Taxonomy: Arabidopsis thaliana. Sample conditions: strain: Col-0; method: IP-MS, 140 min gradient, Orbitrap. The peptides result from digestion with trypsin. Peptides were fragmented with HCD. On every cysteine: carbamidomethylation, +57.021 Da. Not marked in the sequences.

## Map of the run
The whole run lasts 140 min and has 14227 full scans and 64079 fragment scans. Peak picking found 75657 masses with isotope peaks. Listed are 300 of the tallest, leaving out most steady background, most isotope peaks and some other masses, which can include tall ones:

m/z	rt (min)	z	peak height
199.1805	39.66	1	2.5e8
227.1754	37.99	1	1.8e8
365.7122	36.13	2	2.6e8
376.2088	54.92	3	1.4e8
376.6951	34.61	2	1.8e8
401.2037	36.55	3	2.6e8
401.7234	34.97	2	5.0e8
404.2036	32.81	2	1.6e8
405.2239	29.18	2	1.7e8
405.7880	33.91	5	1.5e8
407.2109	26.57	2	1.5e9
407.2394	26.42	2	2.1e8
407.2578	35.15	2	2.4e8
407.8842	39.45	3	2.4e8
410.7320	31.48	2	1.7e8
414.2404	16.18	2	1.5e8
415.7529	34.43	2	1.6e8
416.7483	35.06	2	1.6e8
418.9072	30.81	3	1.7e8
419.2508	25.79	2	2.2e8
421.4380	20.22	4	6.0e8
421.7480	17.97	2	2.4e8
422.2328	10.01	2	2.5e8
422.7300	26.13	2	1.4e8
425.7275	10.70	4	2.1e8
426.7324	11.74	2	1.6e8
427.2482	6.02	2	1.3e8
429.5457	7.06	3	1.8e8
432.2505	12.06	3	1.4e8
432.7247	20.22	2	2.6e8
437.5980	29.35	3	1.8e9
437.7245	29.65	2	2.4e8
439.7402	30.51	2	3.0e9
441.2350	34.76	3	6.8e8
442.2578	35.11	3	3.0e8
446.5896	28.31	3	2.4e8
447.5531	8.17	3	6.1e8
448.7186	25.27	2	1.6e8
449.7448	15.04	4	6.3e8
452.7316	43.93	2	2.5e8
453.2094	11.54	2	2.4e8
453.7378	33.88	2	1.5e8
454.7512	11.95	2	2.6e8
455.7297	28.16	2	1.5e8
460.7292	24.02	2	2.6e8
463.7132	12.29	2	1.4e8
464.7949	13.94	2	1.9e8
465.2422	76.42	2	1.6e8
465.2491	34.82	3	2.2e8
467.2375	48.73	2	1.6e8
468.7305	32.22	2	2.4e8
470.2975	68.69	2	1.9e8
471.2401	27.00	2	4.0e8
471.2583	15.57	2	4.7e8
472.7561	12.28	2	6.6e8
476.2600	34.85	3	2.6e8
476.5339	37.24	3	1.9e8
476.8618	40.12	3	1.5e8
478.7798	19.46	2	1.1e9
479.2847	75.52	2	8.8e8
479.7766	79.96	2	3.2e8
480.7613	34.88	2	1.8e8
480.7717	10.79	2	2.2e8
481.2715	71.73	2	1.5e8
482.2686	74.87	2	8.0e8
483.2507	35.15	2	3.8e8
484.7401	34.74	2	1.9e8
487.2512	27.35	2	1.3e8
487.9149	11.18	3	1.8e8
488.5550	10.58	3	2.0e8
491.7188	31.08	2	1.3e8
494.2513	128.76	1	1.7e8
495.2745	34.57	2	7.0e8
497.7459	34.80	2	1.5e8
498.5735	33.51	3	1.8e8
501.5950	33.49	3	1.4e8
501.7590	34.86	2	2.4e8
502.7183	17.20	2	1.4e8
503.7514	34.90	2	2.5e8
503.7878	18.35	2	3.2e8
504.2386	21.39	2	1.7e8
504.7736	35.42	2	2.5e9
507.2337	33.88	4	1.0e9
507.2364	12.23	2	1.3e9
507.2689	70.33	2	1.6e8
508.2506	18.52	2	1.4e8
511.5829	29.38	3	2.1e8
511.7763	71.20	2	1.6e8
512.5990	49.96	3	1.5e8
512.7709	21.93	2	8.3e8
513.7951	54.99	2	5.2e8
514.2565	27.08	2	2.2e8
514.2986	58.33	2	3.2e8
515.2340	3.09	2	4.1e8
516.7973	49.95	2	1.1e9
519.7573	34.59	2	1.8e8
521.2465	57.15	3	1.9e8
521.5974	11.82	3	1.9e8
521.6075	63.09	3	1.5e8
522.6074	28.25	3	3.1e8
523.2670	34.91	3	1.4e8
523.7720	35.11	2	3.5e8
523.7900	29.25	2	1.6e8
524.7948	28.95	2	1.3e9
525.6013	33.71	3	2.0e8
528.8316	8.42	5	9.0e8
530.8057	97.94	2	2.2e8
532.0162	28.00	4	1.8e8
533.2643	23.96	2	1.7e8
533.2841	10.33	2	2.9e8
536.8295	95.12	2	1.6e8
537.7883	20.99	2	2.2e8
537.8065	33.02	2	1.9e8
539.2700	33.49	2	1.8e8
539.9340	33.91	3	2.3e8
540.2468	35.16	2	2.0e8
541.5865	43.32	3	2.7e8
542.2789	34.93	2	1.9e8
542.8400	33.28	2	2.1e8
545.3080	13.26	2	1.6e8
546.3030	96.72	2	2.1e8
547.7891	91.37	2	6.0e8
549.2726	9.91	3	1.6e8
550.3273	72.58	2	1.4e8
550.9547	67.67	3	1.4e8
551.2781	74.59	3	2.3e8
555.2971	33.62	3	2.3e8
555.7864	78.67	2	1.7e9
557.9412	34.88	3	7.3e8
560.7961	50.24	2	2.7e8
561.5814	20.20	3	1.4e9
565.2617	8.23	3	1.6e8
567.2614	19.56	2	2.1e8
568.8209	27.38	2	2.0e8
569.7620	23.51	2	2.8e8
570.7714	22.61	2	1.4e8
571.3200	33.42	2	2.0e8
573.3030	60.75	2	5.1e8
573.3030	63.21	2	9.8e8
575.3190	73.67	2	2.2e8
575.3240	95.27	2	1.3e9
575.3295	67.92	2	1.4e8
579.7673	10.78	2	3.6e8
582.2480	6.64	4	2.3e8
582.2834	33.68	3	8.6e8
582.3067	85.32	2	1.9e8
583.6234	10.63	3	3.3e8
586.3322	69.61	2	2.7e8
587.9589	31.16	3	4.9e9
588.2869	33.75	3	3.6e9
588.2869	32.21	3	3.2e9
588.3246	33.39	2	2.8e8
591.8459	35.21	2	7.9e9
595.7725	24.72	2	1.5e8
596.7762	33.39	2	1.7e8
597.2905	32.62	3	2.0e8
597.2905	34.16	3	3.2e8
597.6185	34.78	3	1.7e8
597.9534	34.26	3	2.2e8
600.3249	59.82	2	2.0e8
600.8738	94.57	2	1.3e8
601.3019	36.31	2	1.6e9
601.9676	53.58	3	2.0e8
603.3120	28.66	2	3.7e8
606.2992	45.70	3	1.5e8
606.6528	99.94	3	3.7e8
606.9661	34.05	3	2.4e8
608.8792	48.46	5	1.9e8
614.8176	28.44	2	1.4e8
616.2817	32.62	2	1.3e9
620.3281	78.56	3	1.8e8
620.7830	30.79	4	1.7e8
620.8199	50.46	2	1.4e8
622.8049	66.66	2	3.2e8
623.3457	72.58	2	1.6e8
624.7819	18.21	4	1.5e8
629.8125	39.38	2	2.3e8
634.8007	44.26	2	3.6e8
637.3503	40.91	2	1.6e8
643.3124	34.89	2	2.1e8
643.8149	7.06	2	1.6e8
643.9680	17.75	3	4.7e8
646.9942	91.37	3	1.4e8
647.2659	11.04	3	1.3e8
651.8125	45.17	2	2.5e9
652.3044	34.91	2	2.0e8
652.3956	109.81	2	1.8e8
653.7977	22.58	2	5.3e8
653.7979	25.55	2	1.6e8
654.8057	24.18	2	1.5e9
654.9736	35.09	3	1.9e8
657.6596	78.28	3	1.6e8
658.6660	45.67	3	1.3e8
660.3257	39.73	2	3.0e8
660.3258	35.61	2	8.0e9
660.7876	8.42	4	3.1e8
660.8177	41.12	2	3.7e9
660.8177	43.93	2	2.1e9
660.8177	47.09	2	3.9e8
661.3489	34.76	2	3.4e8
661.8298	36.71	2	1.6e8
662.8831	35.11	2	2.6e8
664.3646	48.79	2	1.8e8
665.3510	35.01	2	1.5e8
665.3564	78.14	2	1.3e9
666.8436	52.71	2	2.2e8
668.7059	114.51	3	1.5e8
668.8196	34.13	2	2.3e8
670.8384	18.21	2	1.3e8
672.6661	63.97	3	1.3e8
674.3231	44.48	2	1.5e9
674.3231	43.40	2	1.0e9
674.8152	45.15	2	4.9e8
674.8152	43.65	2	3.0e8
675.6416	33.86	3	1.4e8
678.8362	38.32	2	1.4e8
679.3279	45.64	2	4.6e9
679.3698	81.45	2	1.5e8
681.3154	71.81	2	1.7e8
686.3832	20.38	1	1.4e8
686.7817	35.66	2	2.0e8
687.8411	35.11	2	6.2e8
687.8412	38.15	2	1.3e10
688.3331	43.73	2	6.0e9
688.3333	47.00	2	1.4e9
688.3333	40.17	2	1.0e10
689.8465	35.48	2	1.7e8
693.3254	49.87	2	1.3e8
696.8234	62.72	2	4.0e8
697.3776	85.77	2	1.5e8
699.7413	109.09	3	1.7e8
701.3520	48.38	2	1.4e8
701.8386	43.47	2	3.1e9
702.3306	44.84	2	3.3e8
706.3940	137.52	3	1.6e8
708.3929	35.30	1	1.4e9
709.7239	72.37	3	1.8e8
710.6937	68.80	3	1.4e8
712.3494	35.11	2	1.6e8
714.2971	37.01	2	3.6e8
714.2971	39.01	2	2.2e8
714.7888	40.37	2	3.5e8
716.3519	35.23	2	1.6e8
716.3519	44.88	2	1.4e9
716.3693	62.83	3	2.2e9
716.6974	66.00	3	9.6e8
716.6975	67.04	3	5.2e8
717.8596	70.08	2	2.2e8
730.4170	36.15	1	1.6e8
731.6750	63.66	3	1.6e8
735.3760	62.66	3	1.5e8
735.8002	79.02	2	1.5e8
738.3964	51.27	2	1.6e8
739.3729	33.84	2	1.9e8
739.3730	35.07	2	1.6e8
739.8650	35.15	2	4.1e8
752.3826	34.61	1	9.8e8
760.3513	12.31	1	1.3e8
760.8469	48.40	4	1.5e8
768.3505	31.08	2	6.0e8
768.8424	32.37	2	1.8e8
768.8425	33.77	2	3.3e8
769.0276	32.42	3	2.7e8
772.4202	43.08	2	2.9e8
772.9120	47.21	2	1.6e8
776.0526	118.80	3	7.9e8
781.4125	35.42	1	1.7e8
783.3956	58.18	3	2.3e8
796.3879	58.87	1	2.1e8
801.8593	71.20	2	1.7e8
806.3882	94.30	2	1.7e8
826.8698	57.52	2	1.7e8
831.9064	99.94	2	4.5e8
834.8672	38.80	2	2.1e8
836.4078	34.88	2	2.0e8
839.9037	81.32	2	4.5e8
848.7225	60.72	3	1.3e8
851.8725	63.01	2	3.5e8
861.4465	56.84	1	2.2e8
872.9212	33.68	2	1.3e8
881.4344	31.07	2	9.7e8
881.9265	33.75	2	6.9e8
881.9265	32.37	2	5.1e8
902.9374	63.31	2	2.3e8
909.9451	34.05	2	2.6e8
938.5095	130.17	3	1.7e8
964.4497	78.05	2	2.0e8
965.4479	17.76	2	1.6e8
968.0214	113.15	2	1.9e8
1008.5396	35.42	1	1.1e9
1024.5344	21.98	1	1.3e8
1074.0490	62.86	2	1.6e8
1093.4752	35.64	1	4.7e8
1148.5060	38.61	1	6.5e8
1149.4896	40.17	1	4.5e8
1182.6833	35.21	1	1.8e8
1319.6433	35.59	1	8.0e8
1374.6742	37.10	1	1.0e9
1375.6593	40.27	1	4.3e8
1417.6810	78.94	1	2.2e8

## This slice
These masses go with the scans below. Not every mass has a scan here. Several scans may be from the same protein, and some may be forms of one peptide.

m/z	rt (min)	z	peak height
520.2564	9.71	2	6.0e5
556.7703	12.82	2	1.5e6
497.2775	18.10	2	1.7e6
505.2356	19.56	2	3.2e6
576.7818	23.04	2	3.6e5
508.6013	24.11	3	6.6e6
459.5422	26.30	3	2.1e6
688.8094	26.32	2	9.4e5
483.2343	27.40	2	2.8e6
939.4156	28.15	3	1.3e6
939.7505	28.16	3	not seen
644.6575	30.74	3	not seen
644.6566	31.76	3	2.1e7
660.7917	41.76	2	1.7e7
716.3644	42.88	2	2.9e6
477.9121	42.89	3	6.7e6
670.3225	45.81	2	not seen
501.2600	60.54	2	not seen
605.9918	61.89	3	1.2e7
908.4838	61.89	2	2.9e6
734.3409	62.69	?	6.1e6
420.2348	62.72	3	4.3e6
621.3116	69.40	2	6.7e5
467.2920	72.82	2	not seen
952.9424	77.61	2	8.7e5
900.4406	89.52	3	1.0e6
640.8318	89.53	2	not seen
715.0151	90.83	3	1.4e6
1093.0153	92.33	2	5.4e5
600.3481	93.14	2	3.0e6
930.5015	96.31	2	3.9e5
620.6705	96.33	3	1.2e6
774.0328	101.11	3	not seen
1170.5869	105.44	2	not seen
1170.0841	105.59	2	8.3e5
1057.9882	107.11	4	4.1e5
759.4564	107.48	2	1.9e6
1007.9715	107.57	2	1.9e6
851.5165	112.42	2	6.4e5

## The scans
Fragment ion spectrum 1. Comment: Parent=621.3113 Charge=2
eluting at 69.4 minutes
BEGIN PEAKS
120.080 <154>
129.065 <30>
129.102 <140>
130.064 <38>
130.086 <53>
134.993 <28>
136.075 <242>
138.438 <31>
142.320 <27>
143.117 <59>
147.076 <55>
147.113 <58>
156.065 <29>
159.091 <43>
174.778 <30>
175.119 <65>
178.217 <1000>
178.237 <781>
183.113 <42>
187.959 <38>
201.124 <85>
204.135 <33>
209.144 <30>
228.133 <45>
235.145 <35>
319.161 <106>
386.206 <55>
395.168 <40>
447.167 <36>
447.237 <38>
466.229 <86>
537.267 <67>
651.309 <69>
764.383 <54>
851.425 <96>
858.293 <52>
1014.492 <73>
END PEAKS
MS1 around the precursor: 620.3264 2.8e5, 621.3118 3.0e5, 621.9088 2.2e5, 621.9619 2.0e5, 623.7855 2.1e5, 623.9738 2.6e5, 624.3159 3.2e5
Best hit: GAVYSLNAFN(+0.98)GK - confident, 99%
Source protein: DNA damage-binding protein 1a (DDB1A, Q9M0V3) (or a close relative)
Assigned peaks: y1 147.113, y2 204.135, y3 319.161, y4 466.229, y5 537.267, y6 651.309, y7 764.383, y8 851.425, y9 1014.492, b2 129.065, b3 228.133, y1-H2O 129.102, y1-NH3 130.086, int SLNA 386.206, immonium F 120.080, immonium Y 136.075

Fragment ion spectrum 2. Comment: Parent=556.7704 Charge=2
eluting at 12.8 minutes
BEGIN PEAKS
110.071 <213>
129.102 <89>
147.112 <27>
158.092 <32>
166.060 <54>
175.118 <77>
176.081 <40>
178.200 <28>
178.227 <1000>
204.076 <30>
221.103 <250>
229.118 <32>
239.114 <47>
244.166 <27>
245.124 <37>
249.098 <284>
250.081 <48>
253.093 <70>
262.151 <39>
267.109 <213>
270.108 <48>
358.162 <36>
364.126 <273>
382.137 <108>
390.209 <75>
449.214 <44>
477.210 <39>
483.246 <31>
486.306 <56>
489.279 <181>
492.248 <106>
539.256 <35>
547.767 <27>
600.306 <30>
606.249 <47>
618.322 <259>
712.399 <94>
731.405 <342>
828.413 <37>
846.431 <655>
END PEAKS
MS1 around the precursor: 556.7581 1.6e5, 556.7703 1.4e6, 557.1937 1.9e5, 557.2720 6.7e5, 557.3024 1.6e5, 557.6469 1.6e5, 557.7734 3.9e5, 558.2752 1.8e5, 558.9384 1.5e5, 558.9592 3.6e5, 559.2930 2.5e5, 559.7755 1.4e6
Best hit: EHDLEVQSR - confident, 99%
Source protein: Protein CROWDED NUCLEI 4 (CRWN4, Q9FLH0)
Assigned peaks: y1 175.118, y2 262.151, y3 390.209, y4 489.279, y5 618.322, y6 731.405, y7 846.431, y8++ 492.248, b2 267.109, b3 382.137, y1-NH3 158.092, y2-NH3 245.124, y5-H2O 600.306, y8-H2O++ 483.246, b2-H2O 249.098, b3-H2O 364.126, b4-H2O 477.210, b5-H2O 606.249, a2 239.114, precursor-H2O++ 547.767, int DL 229.118, int HD 253.093, int DLE 358.162, immonium H 110.071

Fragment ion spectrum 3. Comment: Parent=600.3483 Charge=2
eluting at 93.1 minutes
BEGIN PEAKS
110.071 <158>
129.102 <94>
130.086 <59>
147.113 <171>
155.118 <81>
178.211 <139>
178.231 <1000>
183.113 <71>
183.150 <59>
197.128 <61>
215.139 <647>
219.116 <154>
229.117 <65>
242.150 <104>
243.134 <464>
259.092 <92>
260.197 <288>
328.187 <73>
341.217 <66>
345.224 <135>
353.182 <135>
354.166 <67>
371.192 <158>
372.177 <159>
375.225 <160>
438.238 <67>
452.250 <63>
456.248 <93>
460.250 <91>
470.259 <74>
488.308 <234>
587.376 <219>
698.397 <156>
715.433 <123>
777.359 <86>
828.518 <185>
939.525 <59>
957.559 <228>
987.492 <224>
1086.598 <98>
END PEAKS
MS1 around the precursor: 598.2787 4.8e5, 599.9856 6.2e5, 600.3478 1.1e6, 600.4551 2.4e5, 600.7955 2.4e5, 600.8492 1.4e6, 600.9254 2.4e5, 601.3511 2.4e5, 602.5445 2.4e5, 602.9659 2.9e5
Best hit: LEELQVLDIK - confident, 99%
Source protein: DNA damage-binding protein 1a (DDB1A, Q9M0V3) (or a close relative)
Assigned peaks: y1 147.113, y2 260.197, y3 375.225, y4 488.308, y5 587.376, y6 715.433, y7 828.518, y8 957.559, y9 1086.598, b2 243.134, b3 372.177, y1-H2O 129.102, y1-NH3 130.086, b3-H2O 354.166, a2 215.139, int LD 229.117, int LQ 242.150, int EE 259.092, int VLD 328.187, int LQV 341.217, int ELQ-H2O 353.182, int ELQ 371.192, int QVLD 456.248, int ELQV 470.259

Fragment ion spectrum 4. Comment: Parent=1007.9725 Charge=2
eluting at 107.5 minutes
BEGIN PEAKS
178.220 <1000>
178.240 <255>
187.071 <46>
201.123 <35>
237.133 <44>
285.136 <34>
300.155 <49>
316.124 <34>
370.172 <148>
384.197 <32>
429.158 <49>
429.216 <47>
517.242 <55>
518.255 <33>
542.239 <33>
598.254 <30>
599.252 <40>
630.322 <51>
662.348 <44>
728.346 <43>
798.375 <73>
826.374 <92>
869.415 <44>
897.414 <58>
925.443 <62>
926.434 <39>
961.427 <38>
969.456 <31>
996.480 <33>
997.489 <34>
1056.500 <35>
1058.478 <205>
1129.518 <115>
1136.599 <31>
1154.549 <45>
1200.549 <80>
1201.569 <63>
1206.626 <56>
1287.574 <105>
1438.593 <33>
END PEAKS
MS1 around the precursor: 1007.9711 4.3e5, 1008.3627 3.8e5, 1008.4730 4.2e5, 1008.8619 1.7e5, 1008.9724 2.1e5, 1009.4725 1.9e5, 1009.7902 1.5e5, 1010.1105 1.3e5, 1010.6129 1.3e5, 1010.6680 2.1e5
Best hit: DALSGGNLSAAPSEDLFHVD - confident, 99%
Source protein: Ribosome biogenesis protein NOP53 (At2g40430, O22892)
Assigned peaks: y3 370.172, y4 517.242, y5 630.322, y8 961.427, y9 1058.478, y10 1129.518, y11 1200.549, y12 1287.574, b2 187.071, b3 300.155, b8 728.346, b7-NH3 598.254, int SGGN 316.124, int PSED 429.158

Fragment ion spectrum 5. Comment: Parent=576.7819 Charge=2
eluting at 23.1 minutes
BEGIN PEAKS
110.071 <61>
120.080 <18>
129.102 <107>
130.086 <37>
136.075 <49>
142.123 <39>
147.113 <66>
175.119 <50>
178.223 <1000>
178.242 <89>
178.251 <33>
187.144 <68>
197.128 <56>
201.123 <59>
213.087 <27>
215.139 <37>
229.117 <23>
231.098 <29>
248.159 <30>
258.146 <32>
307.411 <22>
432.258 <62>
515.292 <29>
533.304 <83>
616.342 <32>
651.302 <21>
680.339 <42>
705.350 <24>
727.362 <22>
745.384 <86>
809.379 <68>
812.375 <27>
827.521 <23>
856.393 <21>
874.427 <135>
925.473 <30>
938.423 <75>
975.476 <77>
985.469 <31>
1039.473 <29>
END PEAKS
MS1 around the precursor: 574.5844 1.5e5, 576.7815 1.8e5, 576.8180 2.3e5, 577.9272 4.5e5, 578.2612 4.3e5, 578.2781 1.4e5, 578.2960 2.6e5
Best hit: LTEEM(+15.99)TGSLR - confident, 99%
Source protein: Ribosome biogenesis protein NOP53 (At2g40430, O22892)
Assigned peaks: y1 175.119, y4 432.258, y5 533.304, y6 680.339, y7 809.379, y8 938.423, y9 1039.473, b2 215.139, y5-H2O 515.292, y6-CH4SO 616.342, y7-CH4SO 745.384, y8-CH4SO 874.427, y9-CH4SO 975.476, b2-H2O 197.128, a2 187.144, int GSL 258.146

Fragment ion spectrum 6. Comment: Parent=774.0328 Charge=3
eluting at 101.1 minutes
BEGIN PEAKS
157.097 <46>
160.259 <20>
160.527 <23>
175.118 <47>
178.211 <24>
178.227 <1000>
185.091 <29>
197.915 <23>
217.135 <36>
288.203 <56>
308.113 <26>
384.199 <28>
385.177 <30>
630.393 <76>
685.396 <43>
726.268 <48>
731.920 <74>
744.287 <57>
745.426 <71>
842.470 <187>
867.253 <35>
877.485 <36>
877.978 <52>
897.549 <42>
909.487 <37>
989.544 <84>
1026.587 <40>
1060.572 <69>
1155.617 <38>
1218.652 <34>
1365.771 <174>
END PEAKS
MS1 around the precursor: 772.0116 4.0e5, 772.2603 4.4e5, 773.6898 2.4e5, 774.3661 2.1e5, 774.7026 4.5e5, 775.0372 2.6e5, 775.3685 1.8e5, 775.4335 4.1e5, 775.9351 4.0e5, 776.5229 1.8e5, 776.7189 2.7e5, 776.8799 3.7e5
Best hit: EVSHMCPFNSAAFPDSLAIAR - fairly confident, 90%
Source protein: DNA damage-binding protein 1a (DDB1A, Q9M0V3) (or a close relative)
Assigned peaks: y1 175.118, y6 630.393, y7 745.426, y8 842.470, y9 989.544, y10 1060.572, y12 1218.652, b6 744.287, b6-H2O 726.268

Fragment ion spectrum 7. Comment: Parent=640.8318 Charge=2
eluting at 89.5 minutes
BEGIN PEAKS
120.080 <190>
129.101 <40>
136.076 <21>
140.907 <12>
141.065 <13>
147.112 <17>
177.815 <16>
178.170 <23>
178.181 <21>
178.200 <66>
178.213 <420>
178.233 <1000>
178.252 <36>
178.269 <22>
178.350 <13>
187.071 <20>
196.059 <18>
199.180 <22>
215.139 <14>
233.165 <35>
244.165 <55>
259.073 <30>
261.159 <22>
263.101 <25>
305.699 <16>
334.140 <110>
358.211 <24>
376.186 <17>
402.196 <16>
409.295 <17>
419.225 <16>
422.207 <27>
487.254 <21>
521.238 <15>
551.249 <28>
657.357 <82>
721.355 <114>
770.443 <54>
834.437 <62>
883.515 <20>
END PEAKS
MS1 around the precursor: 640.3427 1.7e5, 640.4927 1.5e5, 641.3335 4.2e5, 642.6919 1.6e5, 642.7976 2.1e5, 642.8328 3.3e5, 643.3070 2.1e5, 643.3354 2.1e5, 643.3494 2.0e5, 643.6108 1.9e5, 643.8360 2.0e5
Best hit: ADFLLGIEM(+15.99)QK - confident, 99%
Source protein: Protein CROWDED NUCLEI 4 (CRWN4, Q9FLH0)
Assigned peaks: y1 147.112, y3 422.207, y4 551.249, y6 721.355, y7 834.437, b2 187.071, b3 334.140, y1-H2O 129.101, y3-CH4SO 358.211, y4-CH4SO 487.254, y6-CH4SO 657.357, y7-CH4SO 770.443, int DFL 376.186, immonium F 120.080

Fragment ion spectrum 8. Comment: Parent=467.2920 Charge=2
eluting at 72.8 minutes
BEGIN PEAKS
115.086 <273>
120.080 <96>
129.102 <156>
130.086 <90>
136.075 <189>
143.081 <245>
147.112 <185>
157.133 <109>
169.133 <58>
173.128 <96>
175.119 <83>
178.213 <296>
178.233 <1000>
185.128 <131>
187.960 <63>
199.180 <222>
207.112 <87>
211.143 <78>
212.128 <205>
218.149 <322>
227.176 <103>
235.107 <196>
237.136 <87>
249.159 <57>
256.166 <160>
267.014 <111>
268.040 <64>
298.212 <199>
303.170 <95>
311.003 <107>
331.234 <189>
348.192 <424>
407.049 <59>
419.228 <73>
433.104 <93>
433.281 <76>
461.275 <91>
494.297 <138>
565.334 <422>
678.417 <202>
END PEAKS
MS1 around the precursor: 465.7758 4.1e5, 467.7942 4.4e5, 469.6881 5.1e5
Best hit: AALIAYIAK - confident, 99%
Source protein: Protein CROWDED NUCLEI 4 (CRWN4, Q9FLH0)
Assigned peaks: y1 147.112, y2 218.149, y3 331.234, y4 494.297, y5 565.334, y6 678.417, b2 143.081, b3 256.166, y1-H2O 129.102, y1-NH3 130.086, a2 115.086, int ALI 298.212, int IAY 348.192, int AYIA 419.228, int LIAY 461.275, immonium Y 136.075

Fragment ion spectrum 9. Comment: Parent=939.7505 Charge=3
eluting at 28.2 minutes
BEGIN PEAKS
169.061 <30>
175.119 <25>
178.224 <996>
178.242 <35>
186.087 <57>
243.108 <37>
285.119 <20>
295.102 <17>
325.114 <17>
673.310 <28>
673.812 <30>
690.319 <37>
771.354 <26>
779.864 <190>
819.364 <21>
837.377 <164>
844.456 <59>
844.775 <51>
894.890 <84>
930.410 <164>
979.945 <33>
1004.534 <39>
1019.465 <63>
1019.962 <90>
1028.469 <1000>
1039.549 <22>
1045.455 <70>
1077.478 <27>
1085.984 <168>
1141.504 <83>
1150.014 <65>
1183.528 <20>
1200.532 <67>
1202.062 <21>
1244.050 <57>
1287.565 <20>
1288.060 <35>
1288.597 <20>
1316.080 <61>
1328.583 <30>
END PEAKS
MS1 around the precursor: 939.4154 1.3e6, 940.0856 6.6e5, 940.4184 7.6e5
Best hit: GQGSSTQDPVADDNVGSRPEESQGGGER via the M+1 peak - confident, 99%
Source protein: Uncharacterized zinc finger CCHC domain-containing protein At4g19190 (At4g19190, Q8VZ67)
Assigned peaks: y1 175.119, y7 690.319, y8 819.364, y10 1045.455, y12 1288.597, y13++ 673.310, y15++ 779.864, y16++ 837.377, y17++ 894.890, y18++ 930.410, y19++ 979.945, y21++ 1085.984, y22++ 1150.014, y23++ 1200.532, y24++ 1244.050, y25++ 1287.565, y26++ 1316.080, b2 186.087, b3 243.108, b11 1028.469, y13-NH3 1328.583, y15-NH3++ 771.354, y20-H2O++ 1019.465, y20-NH3++ 1019.962, y21-NH3++ 1077.478, y22-NH3++ 1141.504, b2-NH3 169.061, y13++ 13C 673.812, y25++ 13C 1288.060

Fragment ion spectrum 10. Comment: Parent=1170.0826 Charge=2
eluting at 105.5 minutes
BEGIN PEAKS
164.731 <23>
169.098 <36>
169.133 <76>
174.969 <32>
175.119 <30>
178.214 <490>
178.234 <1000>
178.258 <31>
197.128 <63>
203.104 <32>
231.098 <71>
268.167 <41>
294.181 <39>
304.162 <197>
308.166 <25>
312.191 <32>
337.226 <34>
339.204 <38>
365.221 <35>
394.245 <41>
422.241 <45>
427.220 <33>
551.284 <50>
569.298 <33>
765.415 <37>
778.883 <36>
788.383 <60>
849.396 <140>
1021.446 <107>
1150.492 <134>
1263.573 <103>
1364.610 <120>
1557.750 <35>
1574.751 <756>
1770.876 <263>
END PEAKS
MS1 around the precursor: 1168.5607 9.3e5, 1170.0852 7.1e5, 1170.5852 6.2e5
Best hit: TELGPAPVPLTIEGDTLSEDER - fairly confident, 90%
Source protein: Ribosome biogenesis protein NOP53 (At2g40430, O22892)
Assigned peaks: y1 175.119, y2 304.162, y7 849.396, y9 1021.446, y10 1150.492, y11 1263.573, y12 1364.610, y14 1574.751, y16 1770.876, b2 231.098, b6 569.298, b8 765.415, y14-H2O++ 778.883, b6-H2O 551.284, a2 203.104, int PA 169.098, int PV-CO 169.133, int PV 197.128, int LGP 268.167, int PVP 294.181, int PLT 312.191, int LGPA 339.204, int PAPV 365.221

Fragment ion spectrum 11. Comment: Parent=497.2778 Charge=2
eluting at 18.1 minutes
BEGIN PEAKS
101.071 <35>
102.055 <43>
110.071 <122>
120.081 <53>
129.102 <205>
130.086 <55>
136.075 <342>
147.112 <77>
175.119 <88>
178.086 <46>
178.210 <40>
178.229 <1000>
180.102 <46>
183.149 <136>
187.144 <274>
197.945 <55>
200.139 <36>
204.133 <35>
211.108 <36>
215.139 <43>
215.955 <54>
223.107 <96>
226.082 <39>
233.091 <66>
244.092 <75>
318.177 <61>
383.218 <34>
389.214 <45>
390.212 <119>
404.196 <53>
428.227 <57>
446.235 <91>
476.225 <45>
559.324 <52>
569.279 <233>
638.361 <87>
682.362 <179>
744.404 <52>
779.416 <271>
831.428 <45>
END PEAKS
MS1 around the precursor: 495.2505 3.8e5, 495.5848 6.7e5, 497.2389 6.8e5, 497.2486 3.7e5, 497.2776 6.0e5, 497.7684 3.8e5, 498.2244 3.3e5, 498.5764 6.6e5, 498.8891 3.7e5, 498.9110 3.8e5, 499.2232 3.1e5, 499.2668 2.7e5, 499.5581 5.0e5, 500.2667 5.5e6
Best hit: TIPLGEHAR - leaning, 70%; alternatively TIPIGEHAR - doubtful, 30%
The I/L forms fit the peaks equally well.
Source protein: DNA damage-binding protein 1a (DDB1A, Q9M0V3) (or a close relative)
Assigned peaks (first sequence): y1 175.119, y3 383.218, y5 569.279, y6 682.362, y7 779.416, y7++ 390.212, b2 215.139, a2 187.144, immonium E 102.055, immonium H 110.071

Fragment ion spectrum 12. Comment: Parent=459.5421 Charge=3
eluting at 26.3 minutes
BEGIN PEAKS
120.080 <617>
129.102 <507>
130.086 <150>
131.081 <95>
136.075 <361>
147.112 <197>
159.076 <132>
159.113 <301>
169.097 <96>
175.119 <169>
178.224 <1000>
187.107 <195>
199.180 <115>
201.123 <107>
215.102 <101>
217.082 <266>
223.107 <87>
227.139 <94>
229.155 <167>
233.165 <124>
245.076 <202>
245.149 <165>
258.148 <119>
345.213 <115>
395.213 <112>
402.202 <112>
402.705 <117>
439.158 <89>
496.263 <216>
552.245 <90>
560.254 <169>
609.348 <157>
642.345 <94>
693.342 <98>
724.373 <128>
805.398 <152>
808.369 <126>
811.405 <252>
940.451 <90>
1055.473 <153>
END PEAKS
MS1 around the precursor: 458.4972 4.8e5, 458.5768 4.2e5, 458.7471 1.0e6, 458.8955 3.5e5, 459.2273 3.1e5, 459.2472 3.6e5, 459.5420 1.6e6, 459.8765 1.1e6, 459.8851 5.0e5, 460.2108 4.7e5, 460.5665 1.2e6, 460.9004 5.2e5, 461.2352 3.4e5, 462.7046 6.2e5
Best hit: ASVDESDLTHM(+15.99)R - fairly confident, 90%
Source protein: Protein CROWDED NUCLEI 4 (CRWN4, Q9FLH0)
Assigned peaks: y1 175.119, y4 560.254, b2 159.076, b3 258.148, b10 1055.473, y3-CH4SO 395.213, y4-CH4SO 496.263, y5-CH4SO 609.348, y6-CH4SO 724.373, y7-CH4SO 811.405, y8-CH4SO 940.451, a2 131.081

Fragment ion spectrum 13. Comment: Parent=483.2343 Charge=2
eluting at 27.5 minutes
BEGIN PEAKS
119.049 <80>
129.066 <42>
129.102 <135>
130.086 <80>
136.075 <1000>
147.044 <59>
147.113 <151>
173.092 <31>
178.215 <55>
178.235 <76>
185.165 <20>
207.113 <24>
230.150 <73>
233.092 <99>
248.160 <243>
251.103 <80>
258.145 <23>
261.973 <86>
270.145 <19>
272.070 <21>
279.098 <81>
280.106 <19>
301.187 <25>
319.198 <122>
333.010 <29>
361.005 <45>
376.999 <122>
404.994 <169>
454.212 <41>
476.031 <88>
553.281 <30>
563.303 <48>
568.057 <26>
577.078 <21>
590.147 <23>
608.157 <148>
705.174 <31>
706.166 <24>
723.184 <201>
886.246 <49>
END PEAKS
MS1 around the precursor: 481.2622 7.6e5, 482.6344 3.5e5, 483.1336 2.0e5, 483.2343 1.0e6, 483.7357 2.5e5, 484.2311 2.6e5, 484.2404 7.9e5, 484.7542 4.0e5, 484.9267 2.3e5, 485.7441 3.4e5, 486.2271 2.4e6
Best hit: ECISSLEK - fairly confident, 90%
Source protein: Protein CROWDED NUCLEI 4 (CRWN4, Q9FLH0)
Assigned peaks: y1 147.113, y5 563.303, y1-H2O 129.102, y1-NH3 130.086, y2-H2O 258.145, b2-H2O 272.070

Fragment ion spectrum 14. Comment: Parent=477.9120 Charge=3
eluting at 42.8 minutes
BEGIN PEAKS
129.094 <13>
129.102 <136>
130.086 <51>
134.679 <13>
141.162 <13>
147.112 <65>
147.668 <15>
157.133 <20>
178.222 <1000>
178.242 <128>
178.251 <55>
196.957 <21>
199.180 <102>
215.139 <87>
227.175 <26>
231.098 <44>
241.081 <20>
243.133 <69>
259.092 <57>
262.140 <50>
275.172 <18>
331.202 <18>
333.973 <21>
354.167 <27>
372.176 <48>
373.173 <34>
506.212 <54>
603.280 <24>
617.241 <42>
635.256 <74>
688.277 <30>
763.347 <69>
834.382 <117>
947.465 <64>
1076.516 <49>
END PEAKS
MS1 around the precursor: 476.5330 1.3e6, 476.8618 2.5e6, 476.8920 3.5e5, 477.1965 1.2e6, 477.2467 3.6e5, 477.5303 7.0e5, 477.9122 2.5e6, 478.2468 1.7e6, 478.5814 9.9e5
Best hit: ILEEIAKEDEDK - confident, 99%
Source protein: Ribosome biogenesis protein NOP53 (At2g40430, O22892)
Assigned peaks: y1 147.112, y2 262.140, y4 506.212, y5 635.256, y6 763.347, y7 834.382, y8 947.465, y9 1076.516, y10++ 603.280, b2 227.175, y1-H2O 129.102, y1-NH3 130.086, y3-H2O 373.173, y5-H2O 617.241, a2 199.180, int LEE-H2O 354.167, int LEE 372.176

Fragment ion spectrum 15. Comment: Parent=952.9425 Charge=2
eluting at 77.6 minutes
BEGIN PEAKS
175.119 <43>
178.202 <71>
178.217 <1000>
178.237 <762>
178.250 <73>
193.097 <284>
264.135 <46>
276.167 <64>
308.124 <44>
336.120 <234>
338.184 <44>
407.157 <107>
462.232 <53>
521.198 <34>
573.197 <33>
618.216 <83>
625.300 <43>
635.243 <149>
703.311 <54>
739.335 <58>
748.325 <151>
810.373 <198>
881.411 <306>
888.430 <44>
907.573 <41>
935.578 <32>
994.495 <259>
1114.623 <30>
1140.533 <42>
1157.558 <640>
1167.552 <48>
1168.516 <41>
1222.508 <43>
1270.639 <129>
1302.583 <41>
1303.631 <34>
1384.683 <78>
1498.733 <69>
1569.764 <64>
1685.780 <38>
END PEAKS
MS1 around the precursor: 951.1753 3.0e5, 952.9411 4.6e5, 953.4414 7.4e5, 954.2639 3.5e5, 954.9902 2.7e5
Best hit: not identified

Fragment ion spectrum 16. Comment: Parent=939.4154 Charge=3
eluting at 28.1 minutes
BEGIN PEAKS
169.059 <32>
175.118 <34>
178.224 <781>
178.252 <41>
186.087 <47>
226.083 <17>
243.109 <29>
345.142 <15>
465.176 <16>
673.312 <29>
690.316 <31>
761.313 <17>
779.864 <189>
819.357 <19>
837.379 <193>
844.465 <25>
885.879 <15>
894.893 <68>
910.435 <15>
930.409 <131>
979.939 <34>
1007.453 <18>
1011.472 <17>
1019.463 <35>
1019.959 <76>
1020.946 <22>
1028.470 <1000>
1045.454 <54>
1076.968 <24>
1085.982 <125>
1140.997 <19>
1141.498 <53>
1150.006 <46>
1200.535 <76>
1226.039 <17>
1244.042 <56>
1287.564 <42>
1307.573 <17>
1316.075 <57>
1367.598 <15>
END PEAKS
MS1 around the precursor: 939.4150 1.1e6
Best hit: GQGSSTQDPVADDNVGSRPEESQGGGER - confident, 99%
Source protein: Uncharacterized zinc finger CCHC domain-containing protein At4g19190 (At4g19190, Q8VZ67)
Assigned peaks: y1 175.118, y7 690.316, y8 819.357, y10 1045.454, y13++ 673.312, y15++ 779.864, y16++ 837.379, y17++ 894.893, y18++ 930.409, y19++ 979.939, y21++ 1085.982, y22++ 1150.006, y23++ 1200.535, y24++ 1244.042, y25++ 1287.564, y26++ 1316.075, b2 186.087, b3 243.109, b8 761.313, b11 1028.470, y17-H2O++ 885.879, y20-H2O++ 1019.463, y20-NH3++ 1019.959, y21-H2O++ 1076.968, y22-H2O++ 1140.997, y22-NH3++ 1141.498, y26-NH3++ 1307.573, b2-NH3 169.059, b3-NH3 226.083, int TQD 345.142

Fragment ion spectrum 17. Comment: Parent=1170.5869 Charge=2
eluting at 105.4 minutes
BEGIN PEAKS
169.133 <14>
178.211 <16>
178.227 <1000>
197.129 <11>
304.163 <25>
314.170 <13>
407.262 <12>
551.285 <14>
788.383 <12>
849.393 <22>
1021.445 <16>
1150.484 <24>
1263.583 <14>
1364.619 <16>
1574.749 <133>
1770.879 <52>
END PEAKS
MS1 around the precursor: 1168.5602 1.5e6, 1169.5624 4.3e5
Best hit: TELGPAPVPLTIEGDTLSEDER via the M+1 peak - fairly confident, 90%
Source protein: Ribosome biogenesis protein NOP53 (At2g40430, O22892)
Assigned peaks: y2 304.163, y7 849.393, y9 1021.445, y10 1150.484, y11 1263.583, y12 1364.619, y14 1574.749, y16 1770.879, b6-H2O 551.285

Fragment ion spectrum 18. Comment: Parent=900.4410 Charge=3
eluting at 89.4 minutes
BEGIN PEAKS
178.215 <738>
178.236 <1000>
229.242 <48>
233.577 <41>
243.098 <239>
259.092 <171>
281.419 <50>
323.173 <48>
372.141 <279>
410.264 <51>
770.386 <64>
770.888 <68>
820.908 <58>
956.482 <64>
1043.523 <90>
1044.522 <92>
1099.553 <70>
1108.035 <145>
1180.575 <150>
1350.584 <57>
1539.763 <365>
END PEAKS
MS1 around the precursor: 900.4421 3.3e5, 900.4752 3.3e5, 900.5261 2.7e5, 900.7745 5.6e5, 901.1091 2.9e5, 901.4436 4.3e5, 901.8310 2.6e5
Best hit: (+42.01)-AEEIPATASFTPYVHSQTLTSHNR - fairly confident, 90%
Source protein: COMPASS-like H3K4 histone methylase component WDR5A (WDR5A, Q9M2Z2)
Assigned peaks: y8 956.482, y9 1043.523, y10 1180.575, y13 1539.763, y13++ 770.386, y14++ 820.908, y20++ 1108.035, b2 243.098, b3 372.141, y20-NH3++ 1099.553, y13++ 13C 770.888, y9 13C 1044.522

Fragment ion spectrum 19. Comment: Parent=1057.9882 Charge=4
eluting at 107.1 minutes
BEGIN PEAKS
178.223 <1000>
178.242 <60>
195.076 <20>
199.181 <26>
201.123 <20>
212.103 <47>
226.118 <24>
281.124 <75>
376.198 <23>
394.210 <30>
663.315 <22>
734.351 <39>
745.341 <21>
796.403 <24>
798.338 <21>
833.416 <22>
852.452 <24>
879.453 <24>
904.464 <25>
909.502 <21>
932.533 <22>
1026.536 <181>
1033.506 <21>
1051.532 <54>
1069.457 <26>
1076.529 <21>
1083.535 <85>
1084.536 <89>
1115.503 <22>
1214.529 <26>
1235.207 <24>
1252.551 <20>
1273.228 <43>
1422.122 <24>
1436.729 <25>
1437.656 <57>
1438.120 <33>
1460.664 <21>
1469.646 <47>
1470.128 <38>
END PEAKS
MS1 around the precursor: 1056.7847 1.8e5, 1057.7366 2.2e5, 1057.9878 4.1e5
Best hit: NPSIISAVEIEHPGCSYNPTTESHQDM(+15.99)LAEAVAQEMQK via the M+1 peak - tentative, 55%
Source protein: Ribosome biogenesis protein NOP53 (At2g40430, O22892), if the peptide is right
Assigned peaks: y5 663.315, y6 734.351, y7 833.416, y8 904.464, y9 1033.506, y26++ 1469.646, y33+++ 1235.207, b2 212.103, b2-NH3 195.076, b3-H2O 281.124, b4-H2O 394.210

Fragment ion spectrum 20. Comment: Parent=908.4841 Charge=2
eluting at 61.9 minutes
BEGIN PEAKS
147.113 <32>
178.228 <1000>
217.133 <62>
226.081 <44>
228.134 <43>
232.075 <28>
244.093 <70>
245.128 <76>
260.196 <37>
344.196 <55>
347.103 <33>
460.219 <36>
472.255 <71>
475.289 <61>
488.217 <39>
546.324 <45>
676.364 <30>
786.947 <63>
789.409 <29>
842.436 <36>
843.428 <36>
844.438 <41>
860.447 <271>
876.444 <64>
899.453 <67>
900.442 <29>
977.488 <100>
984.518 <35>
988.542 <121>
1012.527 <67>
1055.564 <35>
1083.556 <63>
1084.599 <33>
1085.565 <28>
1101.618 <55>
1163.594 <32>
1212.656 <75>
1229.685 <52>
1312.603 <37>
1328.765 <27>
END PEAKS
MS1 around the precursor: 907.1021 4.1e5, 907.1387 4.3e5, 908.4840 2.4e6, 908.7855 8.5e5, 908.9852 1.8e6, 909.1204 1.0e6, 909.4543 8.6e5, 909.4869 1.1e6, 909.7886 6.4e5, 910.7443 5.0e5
Best hit: ENPFVQLKPSSNTNLK - confident, 99%
Source protein: Ribosome biogenesis protein NOP53 (At2g40430, O22892)
Assigned peaks: y1 147.113, y2 260.196, y4 475.289, y6 676.364, y8 860.447, y9 988.542, y10 1101.618, y11 1229.685, y12 1328.765, y14++ 786.947, b2 244.093, b4 488.217, y8-H2O 842.436, y8-NH3 843.428, y10-NH3 1084.599, y11-NH3 1212.656, b2-H2O 226.081, a4 460.219, int PFV 344.196, int PFVQ 472.255

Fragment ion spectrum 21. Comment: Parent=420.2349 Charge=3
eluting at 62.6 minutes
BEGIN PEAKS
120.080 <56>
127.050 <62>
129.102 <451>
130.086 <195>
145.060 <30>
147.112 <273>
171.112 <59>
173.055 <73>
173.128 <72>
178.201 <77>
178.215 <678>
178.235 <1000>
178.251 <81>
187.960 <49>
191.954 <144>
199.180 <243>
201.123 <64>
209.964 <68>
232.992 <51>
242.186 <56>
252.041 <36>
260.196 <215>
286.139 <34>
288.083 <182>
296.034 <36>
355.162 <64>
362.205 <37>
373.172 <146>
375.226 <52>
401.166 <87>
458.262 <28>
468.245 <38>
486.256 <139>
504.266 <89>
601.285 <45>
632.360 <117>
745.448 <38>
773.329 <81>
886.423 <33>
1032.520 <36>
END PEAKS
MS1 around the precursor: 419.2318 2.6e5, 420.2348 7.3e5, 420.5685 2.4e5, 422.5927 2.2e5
Best hit: LLGDDIKEDLK - confident, 99%
Source protein: Ribosome biogenesis protein NOP53 (At2g40430, O22892)
Assigned peaks: y1 147.112, y2 260.196, y3 375.226, y4 504.266, y5 632.360, y6 745.448, y9 1032.520, y1-H2O 129.102, y1-NH3 130.086, y2-H2O 242.186, y4-H2O 486.256, a2 199.180, int LGD 286.139, int GDD 288.083, int KED-H2O 355.162, int KED 373.172, int LGDD 401.166

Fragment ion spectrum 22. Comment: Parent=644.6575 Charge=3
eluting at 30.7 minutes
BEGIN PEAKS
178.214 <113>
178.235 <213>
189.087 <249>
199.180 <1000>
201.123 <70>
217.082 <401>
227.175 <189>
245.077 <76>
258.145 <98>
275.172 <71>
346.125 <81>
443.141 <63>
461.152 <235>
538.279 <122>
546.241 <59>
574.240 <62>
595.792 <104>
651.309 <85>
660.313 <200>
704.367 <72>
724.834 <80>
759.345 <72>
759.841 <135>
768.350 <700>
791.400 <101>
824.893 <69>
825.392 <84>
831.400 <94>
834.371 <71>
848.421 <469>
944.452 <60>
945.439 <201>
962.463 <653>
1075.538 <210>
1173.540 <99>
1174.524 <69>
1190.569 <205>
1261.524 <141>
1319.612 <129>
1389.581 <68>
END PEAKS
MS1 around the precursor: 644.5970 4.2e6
Best hit: VSKM(+15.99)EIHQNRGFESPR via the M+1 peak - doubtful, 30%
Source protein: Retroelement pol polyprotein-like (Q9LS18), if the peptide is right
Assigned peaks: y7 848.421, y8 962.463, b6 704.367, y7-NH3 831.400, y8-H2O 944.452, y8-NH3 945.439

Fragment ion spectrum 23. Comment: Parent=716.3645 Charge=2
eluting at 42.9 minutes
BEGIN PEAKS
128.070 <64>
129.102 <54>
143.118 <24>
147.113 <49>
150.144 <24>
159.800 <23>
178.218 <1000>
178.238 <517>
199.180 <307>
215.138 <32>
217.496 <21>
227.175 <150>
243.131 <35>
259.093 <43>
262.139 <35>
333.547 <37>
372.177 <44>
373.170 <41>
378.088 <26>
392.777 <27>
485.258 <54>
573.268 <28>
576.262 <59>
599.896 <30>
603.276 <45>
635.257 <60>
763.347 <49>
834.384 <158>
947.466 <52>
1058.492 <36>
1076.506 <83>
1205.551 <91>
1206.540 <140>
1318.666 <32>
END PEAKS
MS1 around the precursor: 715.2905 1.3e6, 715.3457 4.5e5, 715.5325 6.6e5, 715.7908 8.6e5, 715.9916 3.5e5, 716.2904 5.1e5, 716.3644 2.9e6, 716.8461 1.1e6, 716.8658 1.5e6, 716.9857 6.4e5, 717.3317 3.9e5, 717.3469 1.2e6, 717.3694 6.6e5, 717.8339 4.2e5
The same neutral mass as scan 14, in a different charge state and at about the same time. Recurring here: scan 14's y1, y2, y5, y6, y7, y8, y9 and y10++.
Best hit: ILEEIAKEDEDK - confident, 99%
Source protein: Ribosome biogenesis protein NOP53 (At2g40430, O22892)
Assigned peaks: y1 147.113, y2 262.139, y5 635.257, y6 763.347, y7 834.384, y8 947.466, y9 1076.506, y10 1205.551, y10++ 603.276, b2 227.175, b4 485.258, y1-H2O 129.102, y3-H2O 373.170, y9-H2O 1058.492, a2 199.180, int LEE 372.177

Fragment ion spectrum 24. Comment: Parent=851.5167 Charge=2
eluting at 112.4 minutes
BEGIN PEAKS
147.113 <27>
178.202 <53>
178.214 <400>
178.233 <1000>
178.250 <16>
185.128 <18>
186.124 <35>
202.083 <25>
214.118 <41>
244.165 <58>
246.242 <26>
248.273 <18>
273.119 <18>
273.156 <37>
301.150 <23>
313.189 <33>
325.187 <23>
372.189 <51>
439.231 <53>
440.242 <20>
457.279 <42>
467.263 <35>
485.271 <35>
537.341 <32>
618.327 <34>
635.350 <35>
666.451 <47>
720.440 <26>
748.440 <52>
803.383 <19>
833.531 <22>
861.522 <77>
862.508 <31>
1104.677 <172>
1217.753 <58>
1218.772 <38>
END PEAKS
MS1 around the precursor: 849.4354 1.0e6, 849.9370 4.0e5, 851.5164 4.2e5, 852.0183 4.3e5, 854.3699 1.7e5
Best hit: IASGGVLPNINPVLLPK - fairly confident, 90%
Source protein: Probable histone H2A.5 (At5g27670, Q94F49)
Assigned peaks: y1 147.113, y2 244.165, y6 666.451, y10 1104.677, y11 1217.753, b2 185.128, b6 485.271, b6-H2O 467.263, a6 457.279

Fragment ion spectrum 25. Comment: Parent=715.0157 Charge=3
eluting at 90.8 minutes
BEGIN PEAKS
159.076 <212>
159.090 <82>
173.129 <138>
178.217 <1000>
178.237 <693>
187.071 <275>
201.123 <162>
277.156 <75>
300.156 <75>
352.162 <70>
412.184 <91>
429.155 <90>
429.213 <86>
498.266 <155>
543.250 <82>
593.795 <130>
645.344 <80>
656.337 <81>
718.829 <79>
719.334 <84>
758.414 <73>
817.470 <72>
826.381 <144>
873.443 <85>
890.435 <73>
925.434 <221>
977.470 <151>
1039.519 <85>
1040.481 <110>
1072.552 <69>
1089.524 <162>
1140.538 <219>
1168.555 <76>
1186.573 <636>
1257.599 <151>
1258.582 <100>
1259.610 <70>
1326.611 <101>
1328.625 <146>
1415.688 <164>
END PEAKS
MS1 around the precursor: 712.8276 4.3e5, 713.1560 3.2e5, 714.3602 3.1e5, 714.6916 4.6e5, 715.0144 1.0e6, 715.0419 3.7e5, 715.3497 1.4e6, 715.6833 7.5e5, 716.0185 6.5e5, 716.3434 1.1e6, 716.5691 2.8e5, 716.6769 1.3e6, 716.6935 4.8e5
Against scan 4, this peptide measures about 128.09 Da heavier. Recurring here: scan 4's b2 and b3. Shifted by that mass: scan 4's y3 to 498.266 (y4 here), y4 to 645.344 (y5 here), y5 to 758.414 (y6 here), y8 to 1089.524 (y9 here), y9 to 1186.573 (y10 here).
Best hit: DALSGGNLSAAPSEDLFHVDK - confident, 99%
Source protein: Ribosome biogenesis protein NOP53 (At2g40430, O22892)
Assigned peaks: y4 498.266, y5 645.344, y6 758.414, y7 873.443, y9 1089.524, y10 1186.573, y10++ 593.795, y11 1257.599, y12 1328.625, y13 1415.688, b2 187.071, b3 300.156, y10-H2O 1168.555, a2 159.076, int HVD 352.162

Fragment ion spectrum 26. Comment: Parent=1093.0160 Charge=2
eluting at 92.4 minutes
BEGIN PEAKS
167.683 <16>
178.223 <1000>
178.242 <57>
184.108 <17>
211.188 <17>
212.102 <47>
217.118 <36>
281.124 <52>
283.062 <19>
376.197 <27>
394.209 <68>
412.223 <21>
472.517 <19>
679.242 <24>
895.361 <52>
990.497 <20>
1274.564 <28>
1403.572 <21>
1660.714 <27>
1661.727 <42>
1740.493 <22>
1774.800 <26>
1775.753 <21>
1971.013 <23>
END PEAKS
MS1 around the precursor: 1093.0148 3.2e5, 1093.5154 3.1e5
Best hit: NPSIISAVEIEHPGCSYNPT - fairly confident, 90%
Source protein: Ribosome biogenesis protein NOP53 (At2g40430, O22892)
Assigned peaks: y2 217.118, y8 895.361, y11 1274.564, y12 1403.572, y15 1660.714, b2 212.102, b4 412.223, b3-H2O 281.124, b4-H2O 394.209, a2 184.108, y15 13C 1661.727

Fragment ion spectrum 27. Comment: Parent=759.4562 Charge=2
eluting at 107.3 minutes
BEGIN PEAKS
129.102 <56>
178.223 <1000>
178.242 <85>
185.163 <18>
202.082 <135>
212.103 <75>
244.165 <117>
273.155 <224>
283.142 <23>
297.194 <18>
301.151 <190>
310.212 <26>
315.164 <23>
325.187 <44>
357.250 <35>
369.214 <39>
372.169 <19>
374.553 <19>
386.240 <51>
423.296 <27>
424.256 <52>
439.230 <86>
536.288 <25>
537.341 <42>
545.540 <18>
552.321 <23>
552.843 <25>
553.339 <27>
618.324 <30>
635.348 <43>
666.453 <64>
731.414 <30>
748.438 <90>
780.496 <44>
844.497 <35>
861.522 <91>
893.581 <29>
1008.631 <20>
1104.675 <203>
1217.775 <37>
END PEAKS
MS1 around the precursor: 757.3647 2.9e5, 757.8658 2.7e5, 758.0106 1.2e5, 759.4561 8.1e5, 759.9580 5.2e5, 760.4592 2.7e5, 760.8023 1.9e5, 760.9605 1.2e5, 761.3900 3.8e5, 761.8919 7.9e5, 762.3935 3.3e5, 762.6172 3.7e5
Relative to scan 24, this peptide measures about 184.12 Da lighter. Recurring here: that scan's y2, y6 and y10. Shifted by that mass: that scan's b6 to 301.151 (b4 here).
Best hit: SGGVLPNINPVLLPK - confident, 99%
Source protein: Probable histone H2A.5 (At5g27670, Q94F49)
Assigned peaks: y2 244.165, y3 357.250, y6 666.453, y7 780.496, y8 893.581, y10 1104.675, y10++ 552.843, b3 202.082, b4 301.151, y1-H2O 129.102, b4-H2O 283.142, a4 273.155, int VLP 310.212, int LPN 325.187, int PVLL 423.296, int VLPN 424.256, int PNIN 439.230, int PNINPV 635.348, y10++ 13C 553.339

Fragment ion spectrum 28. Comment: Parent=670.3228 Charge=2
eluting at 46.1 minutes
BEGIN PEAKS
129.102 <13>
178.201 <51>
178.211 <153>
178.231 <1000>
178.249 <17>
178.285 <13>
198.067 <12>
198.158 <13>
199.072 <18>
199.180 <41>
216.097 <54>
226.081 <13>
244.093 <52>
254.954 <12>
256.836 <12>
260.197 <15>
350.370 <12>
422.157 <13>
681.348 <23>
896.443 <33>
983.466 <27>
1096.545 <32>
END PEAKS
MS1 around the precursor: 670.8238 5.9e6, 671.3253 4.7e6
Best hit: NELSSQYEEIK - confident, 99%
Source protein: Protein CROWDED NUCLEI 4 (CRWN4, Q9FLH0)
Assigned peaks: y2 260.197, y5 681.348, y7 896.443, y8 983.466, y9 1096.545, b2 244.093, y1-H2O 129.102, b2-H2O 226.081, a2 216.097

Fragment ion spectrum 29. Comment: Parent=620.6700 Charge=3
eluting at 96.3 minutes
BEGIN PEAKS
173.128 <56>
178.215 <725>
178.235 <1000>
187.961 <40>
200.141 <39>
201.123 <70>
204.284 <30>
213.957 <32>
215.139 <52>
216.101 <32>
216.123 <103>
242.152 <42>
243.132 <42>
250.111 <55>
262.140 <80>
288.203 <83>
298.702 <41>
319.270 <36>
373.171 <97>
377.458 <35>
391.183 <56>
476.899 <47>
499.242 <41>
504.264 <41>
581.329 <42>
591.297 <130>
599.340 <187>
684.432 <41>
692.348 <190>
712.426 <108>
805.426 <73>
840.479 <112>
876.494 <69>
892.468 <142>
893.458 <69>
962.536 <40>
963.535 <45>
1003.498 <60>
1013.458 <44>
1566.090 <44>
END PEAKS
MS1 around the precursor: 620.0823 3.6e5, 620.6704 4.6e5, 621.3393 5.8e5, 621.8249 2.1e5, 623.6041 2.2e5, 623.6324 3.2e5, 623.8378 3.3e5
Best hit: KLDLELQQSLTSLEDK - confident, 99%
Source protein: Protein CROWDED NUCLEI 4 (CRWN4, Q9FLH0)
Assigned peaks: y2 262.140, y3 391.183, y4 504.264, y5 591.297, y6 692.348, y7 805.426, y8 892.468, b5 599.340, b6 712.426, b7 840.479, y3-H2O 373.171, y9-NH3 1003.498, b5-H2O 581.329, a6 684.432

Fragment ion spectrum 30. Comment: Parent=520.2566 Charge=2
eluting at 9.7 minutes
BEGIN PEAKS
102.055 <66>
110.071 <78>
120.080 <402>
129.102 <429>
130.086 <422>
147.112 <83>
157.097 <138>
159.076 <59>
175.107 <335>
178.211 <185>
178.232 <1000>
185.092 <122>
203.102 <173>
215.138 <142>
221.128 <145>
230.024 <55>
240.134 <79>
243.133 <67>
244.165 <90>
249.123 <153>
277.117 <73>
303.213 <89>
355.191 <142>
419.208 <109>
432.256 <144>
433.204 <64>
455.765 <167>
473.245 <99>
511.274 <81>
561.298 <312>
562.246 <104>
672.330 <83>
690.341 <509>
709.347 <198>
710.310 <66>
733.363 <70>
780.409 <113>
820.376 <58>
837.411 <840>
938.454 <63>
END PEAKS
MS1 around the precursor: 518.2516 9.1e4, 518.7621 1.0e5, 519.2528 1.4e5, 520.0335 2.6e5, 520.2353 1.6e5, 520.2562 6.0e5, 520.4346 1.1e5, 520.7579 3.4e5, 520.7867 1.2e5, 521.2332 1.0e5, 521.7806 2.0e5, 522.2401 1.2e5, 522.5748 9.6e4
Best hit: TTFEEERK - confident, 99%
Source protein: Protein CROWDED NUCLEI 4 (CRWN4, Q9FLH0)
Assigned peaks: y1 147.112, y2 303.213, y3 432.256, y4 561.298, y5 690.341, y6 837.411, y6++ 419.208, y7 938.454, b2 203.102, y1-H2O 129.102, y1-NH3 130.086, y5-H2O 672.330, y6-NH3 820.376, b2-H2O 185.092, a2 175.107, int TF-CO 221.128, int TF 249.123, int FE 277.117, immonium E 102.055, immonium F 120.080

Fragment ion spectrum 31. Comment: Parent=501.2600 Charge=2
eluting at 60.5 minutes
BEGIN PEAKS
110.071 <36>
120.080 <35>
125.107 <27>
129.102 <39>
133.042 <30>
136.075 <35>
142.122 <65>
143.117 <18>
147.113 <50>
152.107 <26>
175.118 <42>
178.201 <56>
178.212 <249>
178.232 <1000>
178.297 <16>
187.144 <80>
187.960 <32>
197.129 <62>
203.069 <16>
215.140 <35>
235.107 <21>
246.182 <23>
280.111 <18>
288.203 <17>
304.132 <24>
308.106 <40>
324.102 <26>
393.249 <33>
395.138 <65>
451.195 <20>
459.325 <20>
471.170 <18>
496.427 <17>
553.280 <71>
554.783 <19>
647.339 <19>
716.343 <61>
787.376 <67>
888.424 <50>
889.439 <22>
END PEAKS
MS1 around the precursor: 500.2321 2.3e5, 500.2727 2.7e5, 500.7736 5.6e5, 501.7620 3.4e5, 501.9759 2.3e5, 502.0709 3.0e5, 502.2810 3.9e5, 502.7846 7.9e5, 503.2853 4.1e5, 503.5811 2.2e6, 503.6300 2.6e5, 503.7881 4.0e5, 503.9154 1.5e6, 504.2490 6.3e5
Best hit: LTAYCFVK - confident, 99%
Source protein: Dem-like protein (At4g33400, Q9SZB7)
Assigned peaks: y1 147.113, y2 246.182, y3 393.249, y4 553.280, y5 716.343, y6 787.376, y7 888.424, b2 215.140, y1-H2O 129.102, b2-H2O 197.129, a2 187.144, int AYC 395.138, int YCF 471.170, immonium F 120.080, immonium C(cam) 133.042, immonium Y 136.075

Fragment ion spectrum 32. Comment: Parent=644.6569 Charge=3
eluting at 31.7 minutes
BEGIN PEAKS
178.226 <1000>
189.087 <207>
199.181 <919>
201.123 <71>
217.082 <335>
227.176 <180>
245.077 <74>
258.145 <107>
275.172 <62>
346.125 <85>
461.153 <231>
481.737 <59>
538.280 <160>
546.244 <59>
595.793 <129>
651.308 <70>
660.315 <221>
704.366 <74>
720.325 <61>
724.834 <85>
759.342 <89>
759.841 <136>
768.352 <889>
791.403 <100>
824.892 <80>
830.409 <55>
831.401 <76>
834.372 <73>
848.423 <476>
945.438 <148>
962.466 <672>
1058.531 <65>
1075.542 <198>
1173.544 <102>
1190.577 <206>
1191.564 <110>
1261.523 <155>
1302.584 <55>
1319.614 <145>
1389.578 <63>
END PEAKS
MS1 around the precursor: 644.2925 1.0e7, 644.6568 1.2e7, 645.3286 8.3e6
Best hit: VSKM(+15.99)EIHQNRGFESPR via the M+1 peak - tentative, 55%
Source protein: Retroelement pol polyprotein-like (Q9LS18), if the peptide is right
Assigned peaks: y7 848.423, y8 962.466, y8++ 481.737, b6 704.366, y7-H2O 830.409, y7-NH3 831.401, y8-NH3 945.438

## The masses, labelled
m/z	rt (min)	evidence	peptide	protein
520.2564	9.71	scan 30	TTFEEERK	CRWN4
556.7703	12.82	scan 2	EHDLEVQSR	CRWN4
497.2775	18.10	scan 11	TIPLGEHAR (I or L uncertain)	DDB1A (or a close relative)
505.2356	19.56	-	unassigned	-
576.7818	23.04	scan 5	LTEEM(+15.99)TGSLR	At2g40430
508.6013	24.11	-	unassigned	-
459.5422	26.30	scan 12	ASVDESDLTHM(+15.99)R	CRWN4
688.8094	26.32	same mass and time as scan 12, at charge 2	ASVDESDLTHM(+15.99)R	CRWN4
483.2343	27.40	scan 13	ECISSLEK	CRWN4
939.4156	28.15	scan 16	GQGSSTQDPVADDNVGSRPEESQGGGER	At4g19190
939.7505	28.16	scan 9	GQGSSTQDPVADDNVGSRPEESQGGGER via the M+1 peak	At4g19190
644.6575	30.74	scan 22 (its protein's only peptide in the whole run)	VSKM(+15.99)EIHQNRGFESPR via the M+1 peak (only a guess)	Retroelement pol polyprotein-like (Q9LS18), if the peptide is right (rests on one peptide)
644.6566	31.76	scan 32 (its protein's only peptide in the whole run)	VSKM(+15.99)EIHQNRGFESPR via the M+1 peak (uncertain)	Retroelement pol polyprotein-like (Q9LS18), if the peptide is right (rests on one peptide)
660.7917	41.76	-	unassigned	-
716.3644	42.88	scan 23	ILEEIAKEDEDK	At2g40430
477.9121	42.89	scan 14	ILEEIAKEDEDK	At2g40430
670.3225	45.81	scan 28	NELSSQYEEIK	CRWN4
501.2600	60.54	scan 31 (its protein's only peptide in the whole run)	LTAYCFVK	Dem-like protein (Q9SZB7) (rests on one peptide)
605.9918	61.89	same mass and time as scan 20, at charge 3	ENPFVQLKPSSNTNLK	At2g40430
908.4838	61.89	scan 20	ENPFVQLKPSSNTNLK	At2g40430
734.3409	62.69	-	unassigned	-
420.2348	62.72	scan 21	LLGDDIKEDLK	At2g40430
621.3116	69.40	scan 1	GAVYSLNAFN(+0.98)GK	DDB1A (or a close relative)
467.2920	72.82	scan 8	AALIAYIAK	CRWN4
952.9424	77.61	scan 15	unassigned	-
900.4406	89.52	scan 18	(+42.01)-AEEIPATASFTPYVHSQTLTSHNR	WDR5A
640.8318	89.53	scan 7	ADFLLGIEM(+15.99)QK	CRWN4
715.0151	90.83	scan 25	DALSGGNLSAAPSEDLFHVDK	At2g40430
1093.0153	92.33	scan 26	NPSIISAVEIEHPGCSYNPT	At2g40430
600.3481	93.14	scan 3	LEELQVLDIK	DDB1A (or a close relative)
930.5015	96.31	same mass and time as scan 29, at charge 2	KLDLELQQSLTSLEDK	CRWN4
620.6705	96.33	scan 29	KLDLELQQSLTSLEDK	CRWN4
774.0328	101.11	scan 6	EVSHMCPFNSAAFPDSLAIAR	DDB1A (or a close relative)
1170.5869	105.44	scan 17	TELGPAPVPLTIEGDTLSEDER via the M+1 peak	At2g40430
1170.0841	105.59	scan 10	TELGPAPVPLTIEGDTLSEDER	At2g40430
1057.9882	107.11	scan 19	NPSIISAVEIEHPGCSYNPTTESHQDM(+15.99)LAEAVAQEMQK via the M+1 peak (uncertain)	At2g40430, if the peptide is right
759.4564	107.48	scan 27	SGGVLPNINPVLLPK	At5g27670
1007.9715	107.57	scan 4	DALSGGNLSAAPSEDLFHVD	At2g40430
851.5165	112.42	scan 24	IASGGVLPNINPVLLPK	At5g27670

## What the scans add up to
- Scans 1, 3, 6 and 11: 4 peptides of DNA damage-binding protein 1a (DDB1A, Q9M0V3). These scans cover residues 158-167, 669-689, 708-716 and 823-834 of its 1088 residues. Each could also come from a close relative.
- Scans 2, 7, 8, 12, 13, 28, 29 and 30: 8 peptides of Protein CROWDED NUCLEI 4 (CRWN4, Q9FLH0). These scans cover residues 60-68, 88-110, 138-145, 289-296, 406-414, 460-475 and 615-625 of its 1010 residues.
- Scans 4, 5, 10, 14, 17, 20, 21, 23, 25 and 26: 8 peptides of Ribosome biogenesis protein NOP53 (At2g40430, O22892). These scans cover residues 34-54, 143-162, 184-205, 235-250, 273-283, 355-366 and 402-411 of its 442 residues. Scan 19 may belong here too.
- Scans 24 and 27: 2 peptides of Probable histone H2A.5 (At5g27670, Q94F49). These scans cover residues 113-129 of its 150 residues.